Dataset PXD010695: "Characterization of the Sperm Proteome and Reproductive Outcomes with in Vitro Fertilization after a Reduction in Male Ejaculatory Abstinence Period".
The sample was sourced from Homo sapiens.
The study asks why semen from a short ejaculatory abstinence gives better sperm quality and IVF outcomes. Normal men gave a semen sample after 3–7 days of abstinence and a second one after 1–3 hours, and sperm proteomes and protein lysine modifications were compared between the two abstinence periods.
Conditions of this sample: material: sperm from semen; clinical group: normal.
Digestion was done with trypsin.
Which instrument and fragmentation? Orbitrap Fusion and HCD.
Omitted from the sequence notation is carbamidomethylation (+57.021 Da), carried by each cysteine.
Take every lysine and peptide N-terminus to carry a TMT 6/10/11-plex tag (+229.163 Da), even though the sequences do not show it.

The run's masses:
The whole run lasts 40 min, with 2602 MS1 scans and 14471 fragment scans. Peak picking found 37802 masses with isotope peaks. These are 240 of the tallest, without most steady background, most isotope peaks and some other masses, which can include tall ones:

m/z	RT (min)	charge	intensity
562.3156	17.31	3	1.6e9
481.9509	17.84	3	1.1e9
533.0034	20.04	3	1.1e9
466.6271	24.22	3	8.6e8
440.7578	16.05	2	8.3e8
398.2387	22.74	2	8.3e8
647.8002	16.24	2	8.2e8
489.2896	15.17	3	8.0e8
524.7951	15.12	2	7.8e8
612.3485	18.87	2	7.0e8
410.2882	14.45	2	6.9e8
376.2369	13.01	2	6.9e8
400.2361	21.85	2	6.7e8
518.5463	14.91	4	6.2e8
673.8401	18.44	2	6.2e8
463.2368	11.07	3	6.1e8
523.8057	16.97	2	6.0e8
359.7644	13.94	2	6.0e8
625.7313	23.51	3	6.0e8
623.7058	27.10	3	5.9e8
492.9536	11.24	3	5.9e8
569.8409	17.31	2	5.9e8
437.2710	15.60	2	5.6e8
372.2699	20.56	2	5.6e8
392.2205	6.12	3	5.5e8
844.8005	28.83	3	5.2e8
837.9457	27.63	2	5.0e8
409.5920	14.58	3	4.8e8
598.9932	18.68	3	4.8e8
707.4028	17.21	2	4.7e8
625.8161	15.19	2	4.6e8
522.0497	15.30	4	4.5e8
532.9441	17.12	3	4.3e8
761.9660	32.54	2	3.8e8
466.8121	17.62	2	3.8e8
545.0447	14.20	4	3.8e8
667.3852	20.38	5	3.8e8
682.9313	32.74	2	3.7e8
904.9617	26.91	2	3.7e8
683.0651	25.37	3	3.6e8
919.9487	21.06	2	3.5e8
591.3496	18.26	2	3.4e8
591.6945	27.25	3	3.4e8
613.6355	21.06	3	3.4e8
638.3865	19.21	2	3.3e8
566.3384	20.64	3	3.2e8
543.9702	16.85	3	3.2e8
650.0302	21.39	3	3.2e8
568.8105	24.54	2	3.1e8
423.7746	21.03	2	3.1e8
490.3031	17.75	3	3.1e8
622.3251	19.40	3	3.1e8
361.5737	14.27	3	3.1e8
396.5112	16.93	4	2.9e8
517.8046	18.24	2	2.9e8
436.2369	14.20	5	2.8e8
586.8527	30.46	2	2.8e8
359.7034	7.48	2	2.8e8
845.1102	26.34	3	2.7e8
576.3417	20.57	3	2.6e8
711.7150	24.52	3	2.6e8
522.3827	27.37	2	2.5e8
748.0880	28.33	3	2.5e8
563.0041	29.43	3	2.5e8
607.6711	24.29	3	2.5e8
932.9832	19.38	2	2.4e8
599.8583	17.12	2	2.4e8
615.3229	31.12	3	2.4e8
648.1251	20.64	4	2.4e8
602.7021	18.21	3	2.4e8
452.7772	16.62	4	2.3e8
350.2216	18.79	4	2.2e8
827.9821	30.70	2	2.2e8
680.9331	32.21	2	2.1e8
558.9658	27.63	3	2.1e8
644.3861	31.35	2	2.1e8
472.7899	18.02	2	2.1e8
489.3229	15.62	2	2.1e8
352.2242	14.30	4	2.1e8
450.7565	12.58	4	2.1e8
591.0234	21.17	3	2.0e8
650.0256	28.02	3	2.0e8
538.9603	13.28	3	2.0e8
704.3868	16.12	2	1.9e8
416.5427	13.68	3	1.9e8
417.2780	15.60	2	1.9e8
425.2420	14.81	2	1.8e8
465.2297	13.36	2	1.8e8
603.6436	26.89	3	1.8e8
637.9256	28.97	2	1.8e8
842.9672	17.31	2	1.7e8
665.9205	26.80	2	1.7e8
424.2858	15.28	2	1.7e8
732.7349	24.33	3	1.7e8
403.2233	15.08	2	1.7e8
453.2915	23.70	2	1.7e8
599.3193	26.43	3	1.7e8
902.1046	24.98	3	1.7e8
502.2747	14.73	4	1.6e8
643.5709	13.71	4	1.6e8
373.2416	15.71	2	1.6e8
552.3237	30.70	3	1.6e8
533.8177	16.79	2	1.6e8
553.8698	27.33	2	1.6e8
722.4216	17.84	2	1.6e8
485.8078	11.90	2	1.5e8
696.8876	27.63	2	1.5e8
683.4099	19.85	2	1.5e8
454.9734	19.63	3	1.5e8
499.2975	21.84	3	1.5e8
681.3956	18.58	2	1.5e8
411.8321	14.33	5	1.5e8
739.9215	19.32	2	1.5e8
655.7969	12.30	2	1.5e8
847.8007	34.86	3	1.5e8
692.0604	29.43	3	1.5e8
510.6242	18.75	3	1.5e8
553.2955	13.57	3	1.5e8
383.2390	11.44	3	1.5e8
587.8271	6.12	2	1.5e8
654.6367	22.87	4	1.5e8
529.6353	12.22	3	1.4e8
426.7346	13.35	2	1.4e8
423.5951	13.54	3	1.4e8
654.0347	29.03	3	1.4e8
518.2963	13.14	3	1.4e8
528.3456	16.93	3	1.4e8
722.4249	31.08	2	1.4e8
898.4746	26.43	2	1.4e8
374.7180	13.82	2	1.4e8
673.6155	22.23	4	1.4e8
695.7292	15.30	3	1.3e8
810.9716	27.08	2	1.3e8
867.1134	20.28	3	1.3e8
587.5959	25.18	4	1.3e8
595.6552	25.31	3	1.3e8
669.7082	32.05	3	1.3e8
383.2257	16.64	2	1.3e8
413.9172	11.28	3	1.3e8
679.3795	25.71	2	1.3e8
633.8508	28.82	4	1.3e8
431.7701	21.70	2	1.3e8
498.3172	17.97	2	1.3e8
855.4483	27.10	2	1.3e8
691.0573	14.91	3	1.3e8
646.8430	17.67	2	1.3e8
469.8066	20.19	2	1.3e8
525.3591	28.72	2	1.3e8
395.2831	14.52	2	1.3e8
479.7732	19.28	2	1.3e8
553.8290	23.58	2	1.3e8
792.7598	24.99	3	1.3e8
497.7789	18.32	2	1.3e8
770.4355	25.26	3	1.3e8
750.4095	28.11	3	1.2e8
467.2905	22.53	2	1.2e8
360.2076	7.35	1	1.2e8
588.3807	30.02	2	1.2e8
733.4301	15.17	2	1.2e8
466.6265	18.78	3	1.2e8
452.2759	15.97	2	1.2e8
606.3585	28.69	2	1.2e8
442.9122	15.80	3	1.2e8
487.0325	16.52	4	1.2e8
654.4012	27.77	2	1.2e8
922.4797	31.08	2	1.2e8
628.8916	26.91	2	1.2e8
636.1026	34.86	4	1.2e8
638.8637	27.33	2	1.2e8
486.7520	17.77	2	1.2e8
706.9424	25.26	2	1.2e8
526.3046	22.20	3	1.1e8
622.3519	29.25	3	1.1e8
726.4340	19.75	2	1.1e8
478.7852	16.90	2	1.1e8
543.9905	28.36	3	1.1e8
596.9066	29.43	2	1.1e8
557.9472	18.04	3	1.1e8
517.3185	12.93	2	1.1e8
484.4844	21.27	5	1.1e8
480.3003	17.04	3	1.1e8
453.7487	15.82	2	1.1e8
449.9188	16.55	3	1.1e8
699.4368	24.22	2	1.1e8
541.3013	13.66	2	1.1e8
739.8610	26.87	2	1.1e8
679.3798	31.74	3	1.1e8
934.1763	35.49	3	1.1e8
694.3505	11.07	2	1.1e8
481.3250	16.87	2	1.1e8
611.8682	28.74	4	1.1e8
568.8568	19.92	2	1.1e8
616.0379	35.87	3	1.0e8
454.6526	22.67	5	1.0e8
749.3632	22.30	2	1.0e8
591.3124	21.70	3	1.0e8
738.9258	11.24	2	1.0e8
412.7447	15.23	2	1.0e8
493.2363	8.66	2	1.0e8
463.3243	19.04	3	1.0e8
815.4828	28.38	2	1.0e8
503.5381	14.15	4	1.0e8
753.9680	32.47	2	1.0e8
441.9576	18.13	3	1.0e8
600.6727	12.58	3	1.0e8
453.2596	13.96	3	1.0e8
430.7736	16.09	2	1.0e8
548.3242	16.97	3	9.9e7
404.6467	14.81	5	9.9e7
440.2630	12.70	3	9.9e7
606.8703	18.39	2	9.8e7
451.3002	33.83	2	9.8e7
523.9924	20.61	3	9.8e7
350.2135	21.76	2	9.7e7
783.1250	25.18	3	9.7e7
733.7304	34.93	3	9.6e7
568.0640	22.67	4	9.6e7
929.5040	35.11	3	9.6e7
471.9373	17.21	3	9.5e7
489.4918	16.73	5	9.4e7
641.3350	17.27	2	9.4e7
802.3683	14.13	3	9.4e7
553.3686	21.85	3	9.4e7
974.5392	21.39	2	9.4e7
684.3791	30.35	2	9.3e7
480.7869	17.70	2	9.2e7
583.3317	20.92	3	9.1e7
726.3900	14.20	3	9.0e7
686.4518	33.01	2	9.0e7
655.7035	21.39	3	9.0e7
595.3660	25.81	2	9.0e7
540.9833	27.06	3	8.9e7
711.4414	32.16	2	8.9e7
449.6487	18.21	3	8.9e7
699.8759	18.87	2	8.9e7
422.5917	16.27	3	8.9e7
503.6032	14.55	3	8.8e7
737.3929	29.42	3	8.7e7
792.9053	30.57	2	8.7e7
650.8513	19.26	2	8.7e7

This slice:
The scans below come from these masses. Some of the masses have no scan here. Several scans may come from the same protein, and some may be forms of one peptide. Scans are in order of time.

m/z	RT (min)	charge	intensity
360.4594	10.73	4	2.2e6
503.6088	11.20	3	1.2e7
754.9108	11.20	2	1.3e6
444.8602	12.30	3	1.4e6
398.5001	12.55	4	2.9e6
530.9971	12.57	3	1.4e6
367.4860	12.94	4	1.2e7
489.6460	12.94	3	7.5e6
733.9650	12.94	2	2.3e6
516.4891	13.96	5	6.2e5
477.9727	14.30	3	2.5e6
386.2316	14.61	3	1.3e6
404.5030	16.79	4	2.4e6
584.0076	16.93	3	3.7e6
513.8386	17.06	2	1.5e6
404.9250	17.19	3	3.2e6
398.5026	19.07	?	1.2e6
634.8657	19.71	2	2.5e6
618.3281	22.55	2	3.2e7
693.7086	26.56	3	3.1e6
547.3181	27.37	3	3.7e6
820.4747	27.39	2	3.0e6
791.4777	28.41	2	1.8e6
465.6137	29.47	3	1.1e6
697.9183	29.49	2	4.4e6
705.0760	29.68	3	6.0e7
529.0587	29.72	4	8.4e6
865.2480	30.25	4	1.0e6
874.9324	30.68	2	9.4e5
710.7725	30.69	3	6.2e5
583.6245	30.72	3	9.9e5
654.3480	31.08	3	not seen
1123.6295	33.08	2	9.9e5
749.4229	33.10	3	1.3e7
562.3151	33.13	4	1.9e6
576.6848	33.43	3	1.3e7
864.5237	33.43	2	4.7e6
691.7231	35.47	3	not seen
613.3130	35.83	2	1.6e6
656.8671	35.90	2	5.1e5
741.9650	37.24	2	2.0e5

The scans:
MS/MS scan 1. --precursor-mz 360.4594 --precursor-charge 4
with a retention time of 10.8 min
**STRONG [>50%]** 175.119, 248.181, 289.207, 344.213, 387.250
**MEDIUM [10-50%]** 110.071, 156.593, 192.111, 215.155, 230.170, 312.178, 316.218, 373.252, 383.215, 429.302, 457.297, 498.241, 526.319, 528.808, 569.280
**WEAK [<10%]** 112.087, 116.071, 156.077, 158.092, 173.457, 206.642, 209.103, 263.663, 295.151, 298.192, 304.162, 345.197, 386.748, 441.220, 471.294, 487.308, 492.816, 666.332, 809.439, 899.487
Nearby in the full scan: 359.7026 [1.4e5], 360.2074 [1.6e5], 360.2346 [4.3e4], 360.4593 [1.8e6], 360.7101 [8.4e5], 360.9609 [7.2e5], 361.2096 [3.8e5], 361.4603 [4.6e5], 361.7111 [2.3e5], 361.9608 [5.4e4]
What each peak is: none made
Best candidate: no peptide assigned

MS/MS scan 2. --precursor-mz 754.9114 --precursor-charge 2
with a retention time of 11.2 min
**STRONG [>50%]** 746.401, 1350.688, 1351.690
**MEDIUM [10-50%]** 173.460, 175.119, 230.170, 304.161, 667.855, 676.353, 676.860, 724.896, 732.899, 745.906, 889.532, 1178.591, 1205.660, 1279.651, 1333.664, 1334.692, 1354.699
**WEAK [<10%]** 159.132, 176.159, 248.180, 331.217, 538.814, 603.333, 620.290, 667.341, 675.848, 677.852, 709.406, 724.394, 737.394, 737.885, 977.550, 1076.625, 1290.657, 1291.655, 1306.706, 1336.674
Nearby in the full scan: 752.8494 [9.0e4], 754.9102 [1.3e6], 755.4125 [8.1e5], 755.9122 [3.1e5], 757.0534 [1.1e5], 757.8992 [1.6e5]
What each peak is:
y1 175.119
y2 304.161
y5 889.532
y7 1178.591
b1 331.217
b3 620.290
b4 977.550
b5 1076.625
b5^2 538.814
b6 1205.660
b6^2 603.333
b7 1334.692
b7^2 667.855
a7 1306.706
p-H2O^2 745.906
p-NH3^2 746.401
tag ion 230.170
Best candidate: TCEKVEER [99%]
Protein: Cytoplasmic dynein 1 heavy chain 1 (DYNC1H1, Q14204)

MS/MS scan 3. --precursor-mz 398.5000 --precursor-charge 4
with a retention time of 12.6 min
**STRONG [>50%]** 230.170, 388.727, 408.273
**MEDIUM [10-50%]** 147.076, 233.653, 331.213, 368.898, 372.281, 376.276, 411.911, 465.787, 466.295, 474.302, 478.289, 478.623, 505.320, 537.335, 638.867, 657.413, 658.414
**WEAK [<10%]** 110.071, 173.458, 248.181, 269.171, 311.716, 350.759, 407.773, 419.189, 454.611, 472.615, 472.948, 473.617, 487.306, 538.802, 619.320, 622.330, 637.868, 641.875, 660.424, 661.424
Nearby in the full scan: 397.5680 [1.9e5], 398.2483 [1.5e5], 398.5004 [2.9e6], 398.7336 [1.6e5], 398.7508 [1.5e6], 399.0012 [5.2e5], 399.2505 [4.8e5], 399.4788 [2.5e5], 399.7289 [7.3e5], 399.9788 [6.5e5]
What each peak is:
y1 376.276
y2 505.320
y3 661.424
y3^2 331.213
y4^2 388.727
b2^2 350.759
b3^2 408.273
b4^2 465.787
y2-H2O 487.306
tag ion 230.170
Best candidate: LKDDREK [99%]
Protein: Cytoplasmic dynein 1 heavy chain 1 (DYNC1H1, Q14204)

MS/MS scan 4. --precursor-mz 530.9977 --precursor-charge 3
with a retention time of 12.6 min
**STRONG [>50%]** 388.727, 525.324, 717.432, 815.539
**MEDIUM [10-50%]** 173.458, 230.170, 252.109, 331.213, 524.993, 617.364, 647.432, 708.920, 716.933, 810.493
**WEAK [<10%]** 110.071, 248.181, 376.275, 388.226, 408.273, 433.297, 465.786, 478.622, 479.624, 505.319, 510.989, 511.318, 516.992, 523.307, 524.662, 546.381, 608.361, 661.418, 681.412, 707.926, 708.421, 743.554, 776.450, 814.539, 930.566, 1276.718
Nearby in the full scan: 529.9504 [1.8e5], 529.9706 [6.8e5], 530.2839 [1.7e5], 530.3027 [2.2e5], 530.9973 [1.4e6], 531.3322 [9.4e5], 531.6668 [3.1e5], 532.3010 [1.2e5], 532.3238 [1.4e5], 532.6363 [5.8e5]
Same neutral mass as scan 3, at another charge and at about the same time. The peaks in common include that scan's b3^2, b4^2, y1, y2, y3, y3^2 and y4^2.
What each peak is:
y1 376.275
y2 505.319
y3 661.418
y3^2 331.213
y4 776.450
y4^2 388.727
b3 815.539
b3^2 408.273
b4 930.566
b4^2 465.786
b6^2 608.361
p-H2O^3 524.993
p-NH3^3 525.324
tag ion 230.170
Best candidate: LKDDREK [95%]
Protein: Cytoplasmic dynein 1 heavy chain 1 (DYNC1H1, Q14204)

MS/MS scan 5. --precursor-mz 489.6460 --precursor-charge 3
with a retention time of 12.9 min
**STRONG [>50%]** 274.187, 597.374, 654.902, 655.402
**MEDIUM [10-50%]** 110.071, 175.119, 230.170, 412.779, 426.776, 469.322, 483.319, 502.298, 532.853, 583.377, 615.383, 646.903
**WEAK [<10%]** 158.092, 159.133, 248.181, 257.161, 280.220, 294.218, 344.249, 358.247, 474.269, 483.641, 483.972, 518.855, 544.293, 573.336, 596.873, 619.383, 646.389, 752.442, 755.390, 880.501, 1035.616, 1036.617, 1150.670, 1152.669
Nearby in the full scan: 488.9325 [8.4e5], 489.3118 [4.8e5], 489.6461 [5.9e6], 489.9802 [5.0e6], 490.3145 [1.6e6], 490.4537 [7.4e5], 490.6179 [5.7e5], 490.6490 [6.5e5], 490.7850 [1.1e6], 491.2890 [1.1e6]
What each peak is:
y1 175.119
y2 274.187
y4 502.298
y5 615.383
y6 752.442
y7 880.501
b1^2 294.218
b2^2 358.247
b3^2 426.776
b4^2 483.319
b5^2 532.853
b6^2 597.374
b7^2 646.903
y1-NH3 158.092
y2-NH3 257.161
p-H2O^3 483.641
p-NH3^3 483.972
imm. H 110.071
tag ion 230.170
Best candidate: KQHLVEVR [99%]
Protein: Cytoplasmic dynein 1 heavy chain 1 (DYNC1H1, Q14204)
Probably co-isolated: ANEPNHVELGR/3 at m/z 488.93, with y4 474.269, b3 544.293, y5 573.336, b5 755.390

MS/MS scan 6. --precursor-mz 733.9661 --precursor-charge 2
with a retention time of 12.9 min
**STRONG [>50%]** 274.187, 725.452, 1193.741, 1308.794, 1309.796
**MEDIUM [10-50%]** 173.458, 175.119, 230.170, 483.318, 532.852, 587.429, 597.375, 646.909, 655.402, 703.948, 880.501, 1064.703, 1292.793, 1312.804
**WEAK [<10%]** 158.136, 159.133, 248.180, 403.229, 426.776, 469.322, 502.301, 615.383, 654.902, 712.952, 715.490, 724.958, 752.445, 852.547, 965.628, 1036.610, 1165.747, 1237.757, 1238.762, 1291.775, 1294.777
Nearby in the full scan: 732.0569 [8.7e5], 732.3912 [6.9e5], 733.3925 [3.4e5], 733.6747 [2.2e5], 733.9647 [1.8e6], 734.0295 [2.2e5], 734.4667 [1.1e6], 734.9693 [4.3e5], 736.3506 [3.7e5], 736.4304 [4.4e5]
The same neutral mass as scan 5, in a different charge state and at about the same time. Recurring here: that scan's b6^2, b7^2, y1, y2, y4, y5, y6 and y7.
What each peak is:
y1 175.119
y2 274.187
y3 403.229
y4 502.301
y5 615.383
y6 752.445
y7 880.501
b1 587.429
b2 715.490
b3 852.547
b4 965.628
b4^2 483.318
b5 1064.703
b5^2 532.852
b6 1193.741
b6^2 597.375
b7^2 646.909
a6 1165.747
p-H2O^2 724.958
p-NH3^2 725.452
tag ion 230.170
Best candidate: KQHLVEVR [99%]
Protein: Cytoplasmic dynein 1 heavy chain 1 (DYNC1H1, Q14204)

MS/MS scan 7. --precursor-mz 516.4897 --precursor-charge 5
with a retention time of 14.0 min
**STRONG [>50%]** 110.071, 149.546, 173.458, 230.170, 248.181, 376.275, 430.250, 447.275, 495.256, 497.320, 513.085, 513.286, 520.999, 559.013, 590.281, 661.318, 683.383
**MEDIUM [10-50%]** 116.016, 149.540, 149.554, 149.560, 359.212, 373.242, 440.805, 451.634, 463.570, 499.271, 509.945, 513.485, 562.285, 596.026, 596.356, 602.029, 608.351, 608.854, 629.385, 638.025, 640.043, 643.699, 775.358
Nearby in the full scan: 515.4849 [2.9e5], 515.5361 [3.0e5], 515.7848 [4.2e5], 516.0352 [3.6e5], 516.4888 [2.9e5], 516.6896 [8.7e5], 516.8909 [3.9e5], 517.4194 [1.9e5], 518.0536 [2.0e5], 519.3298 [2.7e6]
What each peak is:
y1 376.275
y3^2 440.805
y5^3 451.634
y6^3 497.320
y7^3 520.999
y8^3 559.013
y9^3 602.029
y10^3 640.043
b1 359.212
b2 430.250
b3 590.281
b4 661.318
b5 775.358
a3 562.285
p-NH3^5 513.085
imm. H 110.071
tag ion 230.170
p-NH3^5+i 513.286
p-NH3^5+2i 513.485
Best candidate: EACANENAHKDFKK [99%]
Protein: RNA-binding protein FXR1 (FXR1, P51114)

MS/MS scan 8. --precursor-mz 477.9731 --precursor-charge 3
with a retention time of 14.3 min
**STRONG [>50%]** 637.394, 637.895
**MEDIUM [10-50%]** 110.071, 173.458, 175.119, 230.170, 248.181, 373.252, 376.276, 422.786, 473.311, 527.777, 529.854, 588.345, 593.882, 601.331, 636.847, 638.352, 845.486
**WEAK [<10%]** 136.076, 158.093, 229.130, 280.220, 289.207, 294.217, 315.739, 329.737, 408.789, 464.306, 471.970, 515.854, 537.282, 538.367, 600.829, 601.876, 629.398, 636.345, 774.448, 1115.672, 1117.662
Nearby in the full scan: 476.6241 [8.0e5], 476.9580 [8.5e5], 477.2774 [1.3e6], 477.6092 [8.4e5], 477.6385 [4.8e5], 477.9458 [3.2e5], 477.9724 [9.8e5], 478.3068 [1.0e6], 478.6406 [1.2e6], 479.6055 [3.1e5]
What each peak is:
y1 175.119
y5 588.345
y7 774.448
y8 845.486
b1^2 294.217
b2^2 329.737
b3^2 373.252
b4^2 422.786
b5^2 473.311
b6^2 529.854
b7^2 593.882
b8^2 629.398
y1-NH3 158.093
y2-NH3 229.130
b5-H2O^2 464.306
p-H2O^3 471.970
tag ion 230.170
Best candidate: KASVTIQAR [99%]
Protein: Coiled-coil domain-containing protein 6 (CCDC6, Q16204)

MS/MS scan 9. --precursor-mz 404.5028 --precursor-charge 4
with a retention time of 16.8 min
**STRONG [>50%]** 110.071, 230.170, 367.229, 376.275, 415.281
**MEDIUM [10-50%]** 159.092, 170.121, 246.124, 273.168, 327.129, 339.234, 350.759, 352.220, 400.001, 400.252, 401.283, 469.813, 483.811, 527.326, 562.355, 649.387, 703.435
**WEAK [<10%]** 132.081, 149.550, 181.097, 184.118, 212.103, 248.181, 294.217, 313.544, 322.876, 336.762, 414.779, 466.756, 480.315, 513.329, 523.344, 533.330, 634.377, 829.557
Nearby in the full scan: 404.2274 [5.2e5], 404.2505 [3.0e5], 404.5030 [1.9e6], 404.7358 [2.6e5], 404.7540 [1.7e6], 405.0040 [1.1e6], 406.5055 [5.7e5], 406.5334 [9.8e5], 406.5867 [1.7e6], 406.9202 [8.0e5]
What each peak is:
y1 376.275
y2 562.355
y3 649.387
b1^2 294.217
b2^2 350.759
b3 829.557
b3^2 415.281
b4^2 483.811
b4^3 322.876
b5^2 527.326
y2-NH3^2 273.168
p-H2O^4 400.001
p-NH3^4 400.252
imm. H 110.071
imm. W 159.092
tag ion 230.170
Best candidate: KLEHSWK [99%]
Protein: Putative PIP5K1A and PSMD4-like protein (PIPSL, A2A3N6) (or a close relative)

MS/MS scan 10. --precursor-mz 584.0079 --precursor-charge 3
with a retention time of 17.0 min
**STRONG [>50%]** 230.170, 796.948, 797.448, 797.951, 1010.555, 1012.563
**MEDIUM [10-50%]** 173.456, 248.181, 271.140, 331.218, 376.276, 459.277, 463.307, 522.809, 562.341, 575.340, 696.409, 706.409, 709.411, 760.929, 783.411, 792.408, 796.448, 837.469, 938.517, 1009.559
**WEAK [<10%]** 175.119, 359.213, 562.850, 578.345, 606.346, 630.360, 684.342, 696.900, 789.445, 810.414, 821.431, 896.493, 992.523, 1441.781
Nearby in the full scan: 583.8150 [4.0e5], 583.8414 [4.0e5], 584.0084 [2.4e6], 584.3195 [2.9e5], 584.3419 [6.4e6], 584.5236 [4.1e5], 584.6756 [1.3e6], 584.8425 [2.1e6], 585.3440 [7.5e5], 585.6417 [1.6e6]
What each peak is:
y1 376.276
y2 463.307
y4 706.409
y8^2 696.409
b1 359.213
b5^2 522.809
a1 331.218
tag ion 230.170
Best candidate: EAQKEGWSK [90%]
Protein: Elongation factor Ts, mitochondrial (TSFM, P43897)

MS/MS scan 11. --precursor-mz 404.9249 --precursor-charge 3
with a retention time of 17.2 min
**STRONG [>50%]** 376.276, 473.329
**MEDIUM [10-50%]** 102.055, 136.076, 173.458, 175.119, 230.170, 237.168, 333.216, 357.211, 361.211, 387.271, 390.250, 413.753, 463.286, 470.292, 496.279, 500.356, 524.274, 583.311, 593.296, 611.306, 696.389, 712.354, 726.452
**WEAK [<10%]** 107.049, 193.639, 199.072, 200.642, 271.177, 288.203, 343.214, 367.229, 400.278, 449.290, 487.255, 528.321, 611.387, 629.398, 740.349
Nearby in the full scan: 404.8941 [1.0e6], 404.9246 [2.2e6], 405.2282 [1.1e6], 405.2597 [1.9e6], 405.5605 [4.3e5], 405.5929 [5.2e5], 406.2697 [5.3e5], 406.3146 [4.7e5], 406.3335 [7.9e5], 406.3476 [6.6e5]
What each peak is:
y1 175.119
y2 288.203
y3 387.271
y4 500.356
y5 629.398
y6 726.452
b1^2 193.639
b4^2 357.211
b5^2 413.753
b6^2 463.286
y2-NH3 271.177
y5-H2O 611.387
b2-NH3 470.292
b4-NH3 696.389
imm. E 102.055
tag ion 230.170
Best candidate: RTPEIVLR [99%]
Protein: Cytochrome P450 4F8 (CYP4F8, P98187)

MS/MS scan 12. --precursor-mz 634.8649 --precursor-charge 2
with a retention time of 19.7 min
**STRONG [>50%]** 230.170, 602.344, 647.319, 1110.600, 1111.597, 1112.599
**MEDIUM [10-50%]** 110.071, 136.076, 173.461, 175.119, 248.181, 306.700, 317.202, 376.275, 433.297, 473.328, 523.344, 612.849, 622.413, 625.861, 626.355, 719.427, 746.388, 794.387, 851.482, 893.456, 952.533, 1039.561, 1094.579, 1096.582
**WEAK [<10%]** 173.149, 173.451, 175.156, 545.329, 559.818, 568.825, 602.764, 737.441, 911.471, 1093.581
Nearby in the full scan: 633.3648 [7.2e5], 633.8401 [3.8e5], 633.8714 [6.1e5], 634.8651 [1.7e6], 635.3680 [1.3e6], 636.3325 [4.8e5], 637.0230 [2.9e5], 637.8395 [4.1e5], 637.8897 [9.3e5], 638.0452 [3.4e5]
What each peak is:
y1 376.275
y2 523.344
y3 622.413
y4 737.441
y5 851.482
y6 952.533
b1 317.202
b4 647.319
b5 746.388
b6 893.456
y4-H2O 719.427
p-H2O^2 625.861
p-NH3^2 626.355
tag ion 230.170
Best candidate: STNDVFK [99%]
Protein: Testis-expressed protein 30 (TEX30, Q5JUR7)

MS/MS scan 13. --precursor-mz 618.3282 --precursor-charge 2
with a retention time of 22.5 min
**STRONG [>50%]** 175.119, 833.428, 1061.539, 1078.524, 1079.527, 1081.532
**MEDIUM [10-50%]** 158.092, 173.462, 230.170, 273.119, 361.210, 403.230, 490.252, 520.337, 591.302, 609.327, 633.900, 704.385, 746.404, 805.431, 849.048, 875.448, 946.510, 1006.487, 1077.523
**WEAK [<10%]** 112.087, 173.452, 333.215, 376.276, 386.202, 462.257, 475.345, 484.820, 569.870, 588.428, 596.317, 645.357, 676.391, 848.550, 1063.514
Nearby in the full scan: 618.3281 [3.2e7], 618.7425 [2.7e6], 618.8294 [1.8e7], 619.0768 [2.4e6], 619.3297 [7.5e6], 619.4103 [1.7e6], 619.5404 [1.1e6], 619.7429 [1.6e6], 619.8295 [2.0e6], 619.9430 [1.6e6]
What each peak is:
y1 175.119
y3 403.230
y5 645.357
y6 746.404
y7 875.448
b1 361.210
b2 490.252
b3 591.302
b4 704.385
b5 833.428
b6 946.510
b7 1061.539
y1-NH3 158.092
y2-NH3 273.119
y3-NH3 386.202
a1 333.215
a2 462.257
a4 676.391
a5 805.431
p-H2O^2 609.327
imm. R-NH3 112.087
tag ion 230.170
Best candidate: METLEIDR [99%]
Protein: Tektin-2 (TEKT2, Q9UIF3)

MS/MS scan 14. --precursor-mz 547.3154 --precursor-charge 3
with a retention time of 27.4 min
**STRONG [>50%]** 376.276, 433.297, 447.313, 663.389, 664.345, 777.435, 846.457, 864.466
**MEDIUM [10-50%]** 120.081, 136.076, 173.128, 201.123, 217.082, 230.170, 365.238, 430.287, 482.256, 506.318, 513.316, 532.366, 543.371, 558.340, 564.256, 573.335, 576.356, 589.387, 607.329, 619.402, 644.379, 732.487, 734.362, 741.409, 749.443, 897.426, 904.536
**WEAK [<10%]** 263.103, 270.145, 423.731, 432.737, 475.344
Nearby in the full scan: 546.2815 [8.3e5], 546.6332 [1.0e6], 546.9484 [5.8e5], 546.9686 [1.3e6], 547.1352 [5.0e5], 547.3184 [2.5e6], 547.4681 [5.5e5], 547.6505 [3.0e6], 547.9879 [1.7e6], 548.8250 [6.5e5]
What each peak is:
y1 376.276
y2 447.313
y3 576.356
y4 663.389
b3 607.329
b4 664.345
b5 777.435
b6 864.466
y2-NH3 430.287
y3-H2O 558.340
b6-H2O 846.457
a5 749.443
int(LS-CO) 173.128
int(LS) 201.123
int(SE) 217.082
imm. F 120.081
tag ion 230.170
Best candidate: TFEGLSLSEAK [99%]
Protein: Radial spoke head protein 9 homolog (RSPH9, Q9H1X1)

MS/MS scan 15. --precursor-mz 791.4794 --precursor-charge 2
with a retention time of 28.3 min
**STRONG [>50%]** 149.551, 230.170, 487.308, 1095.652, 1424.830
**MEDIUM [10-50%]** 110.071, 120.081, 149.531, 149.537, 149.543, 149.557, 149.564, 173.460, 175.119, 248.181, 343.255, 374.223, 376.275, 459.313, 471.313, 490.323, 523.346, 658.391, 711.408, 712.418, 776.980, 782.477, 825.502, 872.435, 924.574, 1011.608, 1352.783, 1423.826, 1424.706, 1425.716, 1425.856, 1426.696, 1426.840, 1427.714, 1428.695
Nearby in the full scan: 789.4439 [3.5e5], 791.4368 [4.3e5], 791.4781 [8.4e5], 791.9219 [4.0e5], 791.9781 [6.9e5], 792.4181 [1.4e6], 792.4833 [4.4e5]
What each peak is:
y1 175.119
y6 658.391
y10 1095.652
b2 374.223
b3 487.308
b5 712.418
b6 825.502
b7 924.574
b8 1011.608
a3 459.313
p-H2O^2 782.477
tag ion 230.170
Best candidate: GSLPQLVSPIVSR [99%]
Protein: Multiple PDZ domain protein (MPDZ, O75970)

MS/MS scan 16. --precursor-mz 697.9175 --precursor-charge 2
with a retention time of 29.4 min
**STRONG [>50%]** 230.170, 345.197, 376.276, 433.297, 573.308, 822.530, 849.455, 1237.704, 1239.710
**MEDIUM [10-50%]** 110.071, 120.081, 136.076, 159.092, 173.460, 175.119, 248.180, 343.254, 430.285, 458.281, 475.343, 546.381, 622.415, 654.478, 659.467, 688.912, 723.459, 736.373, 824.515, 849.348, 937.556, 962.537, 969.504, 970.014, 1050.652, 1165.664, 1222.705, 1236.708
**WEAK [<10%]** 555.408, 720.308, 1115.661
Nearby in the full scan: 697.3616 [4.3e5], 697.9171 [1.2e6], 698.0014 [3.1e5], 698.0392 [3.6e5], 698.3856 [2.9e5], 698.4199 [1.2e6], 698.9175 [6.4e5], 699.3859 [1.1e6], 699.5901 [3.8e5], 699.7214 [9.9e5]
What each peak is:
y1 376.276
y2 433.297
y3 546.381
y4 659.467
y5 822.530
y6 937.556
b1 345.197
b2 458.281
b3 573.308
b4 736.373
b5 849.455
b6 962.537
a2 430.285
p-H2O^2 688.912
imm. Y 136.076
tag ion 230.170
Best candidate: DIDYLIGK [99%]
Protein: E3 ubiquitin-protein ligase TRIM36 (TRIM36, Q9NQ86)

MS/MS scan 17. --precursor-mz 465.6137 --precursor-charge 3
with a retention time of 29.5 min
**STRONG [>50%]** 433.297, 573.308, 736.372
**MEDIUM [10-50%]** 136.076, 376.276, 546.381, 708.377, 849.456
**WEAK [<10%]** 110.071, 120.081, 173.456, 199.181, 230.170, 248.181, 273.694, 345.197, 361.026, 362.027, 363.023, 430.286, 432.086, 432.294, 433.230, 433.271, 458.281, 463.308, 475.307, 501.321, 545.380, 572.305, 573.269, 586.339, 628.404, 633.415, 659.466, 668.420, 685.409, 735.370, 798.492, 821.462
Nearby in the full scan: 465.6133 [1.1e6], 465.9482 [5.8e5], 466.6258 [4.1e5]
The same neutral mass as scan 16, in a different charge state and at about the same time. The peaks in common include scan 16's b2, b3, b4, b5, y1, y2, y3 and y4.
What each peak is:
y1 376.276
y2 433.297
y3 546.381
y3^2 273.694
y4 659.466
b1 345.197
b2 458.281
b3 573.308
b4 736.372
b5 849.456
a2 430.286
a4 708.377
a5 821.462
imm. Y 136.076
tag ion 230.170
Best candidate: DIDYLIGK [99%]
Protein: E3 ubiquitin-protein ligase TRIM36 (TRIM36, Q9NQ86)

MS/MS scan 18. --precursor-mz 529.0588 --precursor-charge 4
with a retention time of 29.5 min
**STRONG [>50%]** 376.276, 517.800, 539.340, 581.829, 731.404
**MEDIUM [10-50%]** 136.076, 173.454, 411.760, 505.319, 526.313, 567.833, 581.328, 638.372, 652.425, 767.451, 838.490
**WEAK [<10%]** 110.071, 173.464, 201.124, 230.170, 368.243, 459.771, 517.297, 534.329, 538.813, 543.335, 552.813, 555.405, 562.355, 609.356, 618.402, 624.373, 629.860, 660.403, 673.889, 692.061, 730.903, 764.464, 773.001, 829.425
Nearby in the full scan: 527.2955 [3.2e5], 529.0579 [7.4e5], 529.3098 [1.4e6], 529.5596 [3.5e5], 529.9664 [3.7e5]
What each peak is:
y1 376.276
y2 505.319
y3 618.402
b5 764.464
b7^2 459.771
b8^2 552.813
b9^2 609.356
imm. H 110.071
tag ion 230.170
Best candidate: NVHLAPGWLM[+15.9949]QLEK selected as M+3 [90%]
Protein: Cytoplasmic dynein 1 heavy chain 1 (DYNC1H1, Q14204)

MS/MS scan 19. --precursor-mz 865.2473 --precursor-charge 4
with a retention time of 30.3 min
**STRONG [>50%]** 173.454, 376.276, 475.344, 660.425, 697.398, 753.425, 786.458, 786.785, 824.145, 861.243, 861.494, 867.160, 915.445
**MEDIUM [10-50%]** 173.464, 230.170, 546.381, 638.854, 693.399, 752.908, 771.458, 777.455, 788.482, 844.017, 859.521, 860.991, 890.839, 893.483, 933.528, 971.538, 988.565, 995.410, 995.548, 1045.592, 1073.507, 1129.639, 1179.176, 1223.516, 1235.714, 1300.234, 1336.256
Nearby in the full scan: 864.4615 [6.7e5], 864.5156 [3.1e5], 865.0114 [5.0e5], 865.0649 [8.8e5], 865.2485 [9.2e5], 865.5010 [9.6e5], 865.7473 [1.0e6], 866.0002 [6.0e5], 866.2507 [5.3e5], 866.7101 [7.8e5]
What each peak is:
y1 376.276
y2 475.344
y3 546.381
y4 660.425
y5 788.482
y6 859.521
y7 988.565
b7^2 638.854
b9^2 752.908
b12^2 1045.592
b12^3 697.398
b14^2 1129.639
b14^3 753.425
b15^2 1179.176
b15^3 786.458
b16^2 1235.714
b16^3 824.145
b17^2 1300.234
b17^3 867.160
b18^3 890.839
b19^3 933.528
b20^3 971.538
y5-NH3 771.458
p-NH3^4 860.991
tag ion 230.170
p-NH3^4+i 861.243
p-NH3^4+2i 861.494
Best candidate: QMSVKEDLDKVEPAVIEAQNAVK [99%]
Protein: Cytoplasmic dynein 1 heavy chain 1 (DYNC1H1, Q14204)

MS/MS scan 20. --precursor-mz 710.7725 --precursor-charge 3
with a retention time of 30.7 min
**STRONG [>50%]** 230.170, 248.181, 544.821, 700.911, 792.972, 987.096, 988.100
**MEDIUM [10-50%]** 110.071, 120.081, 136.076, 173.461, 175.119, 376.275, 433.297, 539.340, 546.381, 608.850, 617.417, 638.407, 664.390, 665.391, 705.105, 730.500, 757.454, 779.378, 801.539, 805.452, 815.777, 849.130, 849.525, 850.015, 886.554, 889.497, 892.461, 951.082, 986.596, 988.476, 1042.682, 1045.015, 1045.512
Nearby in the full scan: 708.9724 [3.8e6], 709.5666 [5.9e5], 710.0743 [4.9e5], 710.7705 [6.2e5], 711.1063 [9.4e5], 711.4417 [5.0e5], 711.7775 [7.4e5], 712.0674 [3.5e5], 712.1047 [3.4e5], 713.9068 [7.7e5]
What each peak is:
y1 376.275
y2 433.297
y3 546.381
y4 617.417
y5 730.500
y6 801.539
y8 1042.682
y13^2 886.554
b6^2 544.821
b7^2 608.850
b8^2 665.391
b9^2 700.911
b10^2 757.454
b11^2 792.972
p-NH3^3 705.105
tag ion 230.170
Best candidate: EGSLKDQLALAIGK [99%]
Protein: Elongation factor Ts, mitochondrial (TSFM, P43897)

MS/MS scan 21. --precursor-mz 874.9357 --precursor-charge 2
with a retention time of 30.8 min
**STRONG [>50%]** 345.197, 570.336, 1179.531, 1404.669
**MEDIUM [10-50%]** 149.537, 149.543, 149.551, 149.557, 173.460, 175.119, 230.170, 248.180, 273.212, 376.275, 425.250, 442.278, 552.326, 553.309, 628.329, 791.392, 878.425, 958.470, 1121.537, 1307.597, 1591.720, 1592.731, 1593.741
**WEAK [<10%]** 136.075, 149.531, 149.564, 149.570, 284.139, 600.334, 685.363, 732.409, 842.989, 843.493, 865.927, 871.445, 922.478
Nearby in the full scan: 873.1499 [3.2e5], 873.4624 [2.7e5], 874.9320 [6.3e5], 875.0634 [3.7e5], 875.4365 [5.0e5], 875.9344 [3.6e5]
What each peak is:
y1 175.119
y4 442.278
y5 570.336
y6 685.363
y7 871.445
y8 958.470
y9 1121.537
b1 345.197
b3 628.329
b4 791.392
b5 878.425
b7 1179.531
b8 1307.597
y4-NH3 425.250
y5-NH3 553.309
a3 600.334
p-H2O^2 865.927
int(PW) 284.139
imm. Y 136.075
tag ion 230.170
Best candidate: DPWYSWDQPGLR [99%]
Protein: NADH dehydrogenase [ubiquinone] 1 beta subcomplex subunit 8, mitochondrial (NDUFB8, O95169)

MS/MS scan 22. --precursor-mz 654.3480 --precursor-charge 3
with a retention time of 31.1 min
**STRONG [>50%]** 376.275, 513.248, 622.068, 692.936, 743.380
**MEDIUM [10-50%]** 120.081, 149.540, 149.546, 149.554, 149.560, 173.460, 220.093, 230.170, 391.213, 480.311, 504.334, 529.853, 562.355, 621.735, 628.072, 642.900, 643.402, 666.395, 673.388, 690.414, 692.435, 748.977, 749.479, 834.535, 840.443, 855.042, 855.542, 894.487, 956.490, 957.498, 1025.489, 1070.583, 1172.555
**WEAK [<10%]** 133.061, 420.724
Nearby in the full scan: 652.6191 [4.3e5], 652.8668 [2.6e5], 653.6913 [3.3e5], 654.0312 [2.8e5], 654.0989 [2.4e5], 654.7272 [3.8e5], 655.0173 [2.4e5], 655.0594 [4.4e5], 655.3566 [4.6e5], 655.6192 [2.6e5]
What each peak is:
y1 376.275
y2 562.355
y3 690.414
b2 480.311
b3 666.395
b4^2 391.213
b6 1025.489
b6^2 513.248
b7 1172.555
y3-NH3 673.388
imm. F 120.081
tag ion 230.170
Best candidate: HLWDEDFVQWK [99%]
Protein: StAR-related lipid transfer protein 13 (STARD13, Q9Y3M8)

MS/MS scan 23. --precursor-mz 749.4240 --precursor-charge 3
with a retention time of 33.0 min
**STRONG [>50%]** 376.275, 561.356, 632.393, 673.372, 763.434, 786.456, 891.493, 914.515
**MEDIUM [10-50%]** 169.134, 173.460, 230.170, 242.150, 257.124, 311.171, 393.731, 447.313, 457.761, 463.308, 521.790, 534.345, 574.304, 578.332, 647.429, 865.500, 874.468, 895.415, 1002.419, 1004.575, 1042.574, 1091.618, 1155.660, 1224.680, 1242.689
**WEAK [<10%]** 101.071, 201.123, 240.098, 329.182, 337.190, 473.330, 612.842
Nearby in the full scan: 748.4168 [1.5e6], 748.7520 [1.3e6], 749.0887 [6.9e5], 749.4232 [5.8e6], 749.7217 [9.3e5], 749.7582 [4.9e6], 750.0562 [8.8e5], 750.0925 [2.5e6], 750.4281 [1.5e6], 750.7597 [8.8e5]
What each peak is:
y1 376.275
y2 447.313
y3 561.356
y4 632.393
y5 763.434
y6 891.493
y7 1004.575
y8 1091.618
b3 574.304
b4 673.372
b5 786.456
b6 914.515
b7 1042.574
b8 1155.660
b9 1242.689
y6-NH3 874.468
b9-H2O 1224.680
int(LS) 201.123
int(LQ) 242.150
int(QQ) 257.124
int(QLS-H2O) 311.171
int(QLS) 329.182
imm. Q 101.071
tag ion 230.170
Best candidate: QTDVLQQLSIQMANAK [99%]
Protein: Cytoplasmic dynein 1 heavy chain 1 (DYNC1H1, Q14204)

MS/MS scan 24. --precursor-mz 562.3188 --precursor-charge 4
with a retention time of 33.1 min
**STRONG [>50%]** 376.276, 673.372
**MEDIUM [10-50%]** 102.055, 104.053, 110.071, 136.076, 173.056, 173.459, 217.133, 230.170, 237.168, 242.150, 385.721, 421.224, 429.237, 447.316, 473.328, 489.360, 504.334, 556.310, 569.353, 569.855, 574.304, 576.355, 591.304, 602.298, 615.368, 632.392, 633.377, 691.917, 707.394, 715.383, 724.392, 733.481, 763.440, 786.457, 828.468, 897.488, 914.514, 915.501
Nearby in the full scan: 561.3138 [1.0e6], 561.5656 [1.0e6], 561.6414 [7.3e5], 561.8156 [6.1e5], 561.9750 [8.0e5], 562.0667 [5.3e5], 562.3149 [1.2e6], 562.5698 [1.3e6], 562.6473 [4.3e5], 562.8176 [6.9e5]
The same neutral mass as scan 23, at another charge and at about the same time. Recurring here: scan 23's b3, b4, b5, b6, y1, y2, y4 and y5.
What each peak is:
y1 376.276
y2 447.316
y4 632.392
y5 763.440
b3 574.304
b4 673.372
b5 786.457
b6 914.514
y4-NH3 615.368
y13-NH3^2 828.468
b6-NH3 897.488
int(TDVL) 429.237
imm. M 104.053
tag ion 230.170
Best candidate: QTDVLQQLSIQMANAK [99%]
Protein: Cytoplasmic dynein 1 heavy chain 1 (DYNC1H1, Q14204)
Probably co-isolated: EQDLLSHEQK/3 at m/z 562.31, with y2 504.334, b3 602.298, y3 633.377, b4 715.383, b6 915.501

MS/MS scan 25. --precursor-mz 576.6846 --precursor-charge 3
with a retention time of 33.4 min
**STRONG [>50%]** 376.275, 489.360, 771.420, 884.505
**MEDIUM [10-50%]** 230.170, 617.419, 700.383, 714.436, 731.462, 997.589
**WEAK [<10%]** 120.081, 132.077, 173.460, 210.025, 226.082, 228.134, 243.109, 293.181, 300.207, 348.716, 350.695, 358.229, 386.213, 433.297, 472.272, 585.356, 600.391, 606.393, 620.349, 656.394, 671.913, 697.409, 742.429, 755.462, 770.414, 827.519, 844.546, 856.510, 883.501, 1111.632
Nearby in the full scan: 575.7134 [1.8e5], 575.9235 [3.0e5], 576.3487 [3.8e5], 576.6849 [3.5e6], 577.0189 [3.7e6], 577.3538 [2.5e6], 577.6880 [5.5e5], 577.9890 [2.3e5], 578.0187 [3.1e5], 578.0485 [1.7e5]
What each peak is:
y1 376.275
y2 489.360
y3 617.419
y4 731.462
y5 844.546
b1 358.229
b2 472.272
b3 585.356
b4 700.383
b5 771.420
b6 884.505
b7 997.589
b8 1111.632
y3-NH3 600.391
y4-NH3 714.436
y5-NH3 827.519
a6 856.510
int(NL) 228.134
int(NQ) 243.109
tag ion 230.170
Best candidate: QNLDALLNQLK [99%]
Protein: Cytoplasmic dynein 1 heavy chain 1 (DYNC1H1, Q14204)

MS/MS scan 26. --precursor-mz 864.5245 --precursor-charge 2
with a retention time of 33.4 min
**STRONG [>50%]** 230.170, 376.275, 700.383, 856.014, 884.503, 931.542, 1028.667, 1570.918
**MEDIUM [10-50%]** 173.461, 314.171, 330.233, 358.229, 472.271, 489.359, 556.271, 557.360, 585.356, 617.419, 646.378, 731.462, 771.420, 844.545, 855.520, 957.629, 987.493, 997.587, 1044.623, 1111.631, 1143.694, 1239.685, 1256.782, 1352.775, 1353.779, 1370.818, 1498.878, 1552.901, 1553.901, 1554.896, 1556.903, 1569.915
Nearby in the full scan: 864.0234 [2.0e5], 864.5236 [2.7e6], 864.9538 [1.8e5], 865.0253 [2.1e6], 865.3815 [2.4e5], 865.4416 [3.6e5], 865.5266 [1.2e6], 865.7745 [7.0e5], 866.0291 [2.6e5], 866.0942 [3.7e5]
Same neutral mass as scan 25, at another charge and at about the same time. Shared peaks include scan 25's b6, b7, b8, y1, y2, y3, y4 and y5.
What each peak is:
y1 376.275
y2 489.359
y3 617.419
y4 731.462
y5 844.545
y6 957.629
y7 1028.667
y8 1143.694
y9 1256.782
y10 1370.818
b1 358.229
b2 472.271
b3 585.356
b4 700.383
b5 771.420
b6 884.503
b7 997.587
b8 1111.631
b9 1239.685
b10 1352.775
a1 330.233
a3 557.360
p-H2O^2 855.520
p-NH3^2 856.014
tag ion 230.170
b10+i 1353.779
Best candidate: QNLDALLNQLK [99%]
Protein: Cytoplasmic dynein 1 heavy chain 1 (DYNC1H1, Q14204)

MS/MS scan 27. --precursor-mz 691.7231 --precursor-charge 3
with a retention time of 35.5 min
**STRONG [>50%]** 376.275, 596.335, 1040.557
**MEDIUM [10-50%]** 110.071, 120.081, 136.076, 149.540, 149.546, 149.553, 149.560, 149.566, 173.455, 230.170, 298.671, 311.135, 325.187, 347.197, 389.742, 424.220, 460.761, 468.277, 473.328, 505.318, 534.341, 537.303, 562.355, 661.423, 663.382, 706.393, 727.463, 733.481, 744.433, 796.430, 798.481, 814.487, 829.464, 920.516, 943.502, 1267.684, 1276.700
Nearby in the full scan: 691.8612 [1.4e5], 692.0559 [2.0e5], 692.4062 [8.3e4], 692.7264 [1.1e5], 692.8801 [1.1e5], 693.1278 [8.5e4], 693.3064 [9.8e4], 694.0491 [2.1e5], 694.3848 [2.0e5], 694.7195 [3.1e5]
What each peak is:
y4 534.341
y5^2 325.187
y6 796.430
y7 943.502
y8 1040.557
y10 1267.684
b2 468.277
b3 596.335
b3^2 298.671
b4^2 347.197
b6 920.516
b6^2 460.761
imm. H 110.071
imm. F 120.081
tag ion 230.170
Best candidate: THQPINIPFFDVFLR [99%]
Protein: Cullin-7 (CUL7, Q14999) (or a close relative)

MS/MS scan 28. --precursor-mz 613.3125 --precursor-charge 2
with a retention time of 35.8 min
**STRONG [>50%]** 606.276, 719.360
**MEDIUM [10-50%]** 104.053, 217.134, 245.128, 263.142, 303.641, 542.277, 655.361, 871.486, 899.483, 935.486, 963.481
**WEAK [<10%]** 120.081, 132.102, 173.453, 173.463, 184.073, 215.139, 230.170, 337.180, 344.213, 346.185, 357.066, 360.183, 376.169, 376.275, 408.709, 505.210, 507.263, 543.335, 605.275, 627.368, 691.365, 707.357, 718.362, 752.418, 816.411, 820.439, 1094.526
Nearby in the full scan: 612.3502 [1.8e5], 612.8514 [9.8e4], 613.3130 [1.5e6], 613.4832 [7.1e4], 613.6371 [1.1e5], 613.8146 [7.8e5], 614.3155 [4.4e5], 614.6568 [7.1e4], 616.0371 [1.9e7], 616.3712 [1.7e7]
What each peak is:
y1 132.102
y2 263.142
y4 507.263
b1 344.213
b3 606.276
b4 719.360
b5 816.411
b6 963.481
b7 1094.526
b3-CH4SO 542.277
b4-CH4SO 655.361
b5-CH4SO 752.418
b6-CH4SO 899.483
a4 691.365
a6 935.486
int(PF-CO) 217.134
int(PF) 245.128
int(PFM) 376.169
imm. M 104.053
imm. F 120.081
tag ion 230.170
Best candidate: NM[+15.9949]DLPFML [99%]
Protein: Radial spoke head protein 9 homolog (RSPH9, Q9H1X1)

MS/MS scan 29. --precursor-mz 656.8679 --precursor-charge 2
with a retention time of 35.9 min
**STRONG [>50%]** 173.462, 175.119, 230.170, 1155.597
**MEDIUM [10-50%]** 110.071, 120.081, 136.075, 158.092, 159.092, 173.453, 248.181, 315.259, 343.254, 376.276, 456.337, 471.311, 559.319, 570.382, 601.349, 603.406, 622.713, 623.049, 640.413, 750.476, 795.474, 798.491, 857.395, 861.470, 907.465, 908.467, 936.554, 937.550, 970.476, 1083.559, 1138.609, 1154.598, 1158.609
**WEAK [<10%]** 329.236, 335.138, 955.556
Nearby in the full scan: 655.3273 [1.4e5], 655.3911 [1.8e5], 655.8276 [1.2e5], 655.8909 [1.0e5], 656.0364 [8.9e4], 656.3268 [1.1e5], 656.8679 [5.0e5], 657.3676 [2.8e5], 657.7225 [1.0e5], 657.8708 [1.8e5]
What each peak is:
y1 175.119
y6 857.395
y7 970.476
b1 343.254
b2 456.337
b3 603.406
b4 750.476
b5 936.554
b7 1138.609
y1-NH3 158.092
a1 315.259
imm. F 120.081
imm. W 159.092
tag ion 230.170
Best candidate: LLFFWSDR [99%]
Protein: Egl nine homolog 1 (EGLN1, Q9GZT9) (or a close relative)

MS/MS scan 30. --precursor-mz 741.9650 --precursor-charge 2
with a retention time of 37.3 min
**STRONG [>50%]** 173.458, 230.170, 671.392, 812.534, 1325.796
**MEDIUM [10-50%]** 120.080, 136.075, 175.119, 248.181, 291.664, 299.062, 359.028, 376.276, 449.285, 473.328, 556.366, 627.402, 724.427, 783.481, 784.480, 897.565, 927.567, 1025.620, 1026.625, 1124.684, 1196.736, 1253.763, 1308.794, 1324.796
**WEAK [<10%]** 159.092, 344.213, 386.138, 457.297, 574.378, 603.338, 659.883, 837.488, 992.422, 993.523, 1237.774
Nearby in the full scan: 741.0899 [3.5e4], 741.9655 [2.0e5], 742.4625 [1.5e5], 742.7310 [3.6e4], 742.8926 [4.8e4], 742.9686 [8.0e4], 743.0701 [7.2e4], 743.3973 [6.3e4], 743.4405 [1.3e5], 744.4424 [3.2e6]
What each peak is:
y1 175.119
y7 812.534
y8 927.567
y9 1026.625
y11 1196.736
b2 344.213
b3 457.297
b4 556.366
b5 671.392
b6 784.480
b7 897.565
b8 1025.620
b9 1124.684
b10 1237.774
tag ion 230.170
Best candidate: GGLVDLLQVLAR [99%]
Protein: AP-5 complex subunit beta-1 (AP5B1, Q2VPB7)

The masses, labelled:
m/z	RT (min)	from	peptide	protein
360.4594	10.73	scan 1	unlabelled	-
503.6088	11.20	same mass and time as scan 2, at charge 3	TCEKVEER	DYNC1H1
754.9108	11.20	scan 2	TCEKVEER	DYNC1H1
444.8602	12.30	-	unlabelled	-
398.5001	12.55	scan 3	LKDDREK	DYNC1H1
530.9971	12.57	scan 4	LKDDREK	DYNC1H1
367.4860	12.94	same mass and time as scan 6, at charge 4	KQHLVEVR	DYNC1H1
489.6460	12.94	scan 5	KQHLVEVR	DYNC1H1
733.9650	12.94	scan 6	KQHLVEVR	DYNC1H1
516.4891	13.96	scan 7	EACANENAHKDFKK	FXR1
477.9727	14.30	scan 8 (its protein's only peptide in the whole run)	KASVTIQAR	CCDC6 (rests on one peptide)
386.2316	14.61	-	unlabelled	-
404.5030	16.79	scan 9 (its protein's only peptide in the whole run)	KLEHSWK	PIPSL (or a close relative) (rests on one peptide)
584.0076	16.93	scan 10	EAQKEGWSK	TSFM
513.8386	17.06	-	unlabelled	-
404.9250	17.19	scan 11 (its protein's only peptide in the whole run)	RTPEIVLR	CYP4F8 (rests on one peptide)
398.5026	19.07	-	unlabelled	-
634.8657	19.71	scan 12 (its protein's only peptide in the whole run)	STNDVFK	TEX30 (rests on one peptide)
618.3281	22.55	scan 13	METLEIDR	TEKT2
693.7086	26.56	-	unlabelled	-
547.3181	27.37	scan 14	TFEGLSLSEAK	RSPH9
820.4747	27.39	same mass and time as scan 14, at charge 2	TFEGLSLSEAK	RSPH9
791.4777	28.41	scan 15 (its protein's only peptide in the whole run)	GSLPQLVSPIVSR	MPDZ (rests on one peptide)
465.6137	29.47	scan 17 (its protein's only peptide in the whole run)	DIDYLIGK	TRIM36 (rests on one peptide)
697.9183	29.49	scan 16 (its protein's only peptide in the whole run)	DIDYLIGK	TRIM36 (rests on one peptide)
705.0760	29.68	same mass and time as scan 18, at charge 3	NVHLAPGWLM[+15.9949]QLEK selected as M+3	DYNC1H1
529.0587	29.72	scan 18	NVHLAPGWLM[+15.9949]QLEK selected as M+3	DYNC1H1
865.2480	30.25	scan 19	QMSVKEDLDKVEPAVIEAQNAVK	DYNC1H1
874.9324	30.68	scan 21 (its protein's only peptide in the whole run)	DPWYSWDQPGLR	NDUFB8 (rests on one peptide)
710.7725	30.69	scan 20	EGSLKDQLALAIGK	TSFM
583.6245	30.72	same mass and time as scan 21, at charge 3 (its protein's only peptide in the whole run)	DPWYSWDQPGLR	NDUFB8 (rests on one peptide)
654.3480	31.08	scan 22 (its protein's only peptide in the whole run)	HLWDEDFVQWK	STARD13 (rests on one peptide)
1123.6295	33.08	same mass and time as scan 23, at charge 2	QTDVLQQLSIQMANAK	DYNC1H1
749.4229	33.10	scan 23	QTDVLQQLSIQMANAK	DYNC1H1
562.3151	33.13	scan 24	QTDVLQQLSIQMANAK	DYNC1H1
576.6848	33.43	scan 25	QNLDALLNQLK	DYNC1H1
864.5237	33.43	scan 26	QNLDALLNQLK	DYNC1H1
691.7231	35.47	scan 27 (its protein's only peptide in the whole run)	THQPINIPFFDVFLR	CUL7 (or a close relative) (rests on one peptide)
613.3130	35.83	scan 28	NM[+15.9949]DLPFML	RSPH9
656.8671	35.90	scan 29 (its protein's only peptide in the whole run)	LLFFWSDR	EGLN1 (or a close relative) (rests on one peptide)
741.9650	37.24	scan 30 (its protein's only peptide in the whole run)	GGLVDLLQVLAR	AP5B1 (rests on one peptide)

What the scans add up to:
- Scans 2, 3, 4, 5, 6, 18, 19, 23, 24, 25 and 26: 7 peptides of Cytoplasmic dynein 1 heavy chain 1 (DYNC1H1, Q14204). These scans cover residues 791-798, 1290-1296, 1361-1371, 1850-1865, 3275-3297, 3301-3308 and 4098-4111 of its 4646 residues.
- Scans 10 and 20: 2 peptides of Elongation factor Ts, mitochondrial (TSFM, P43897). These scans cover residues 85-93 and 179-192 of its 325 residues.
- Scans 14 and 28: 2 peptides of Radial spoke head protein 9 homolog (RSPH9, Q9H1X1). These scans cover residues 172-182 and 269-276 of its 276 residues.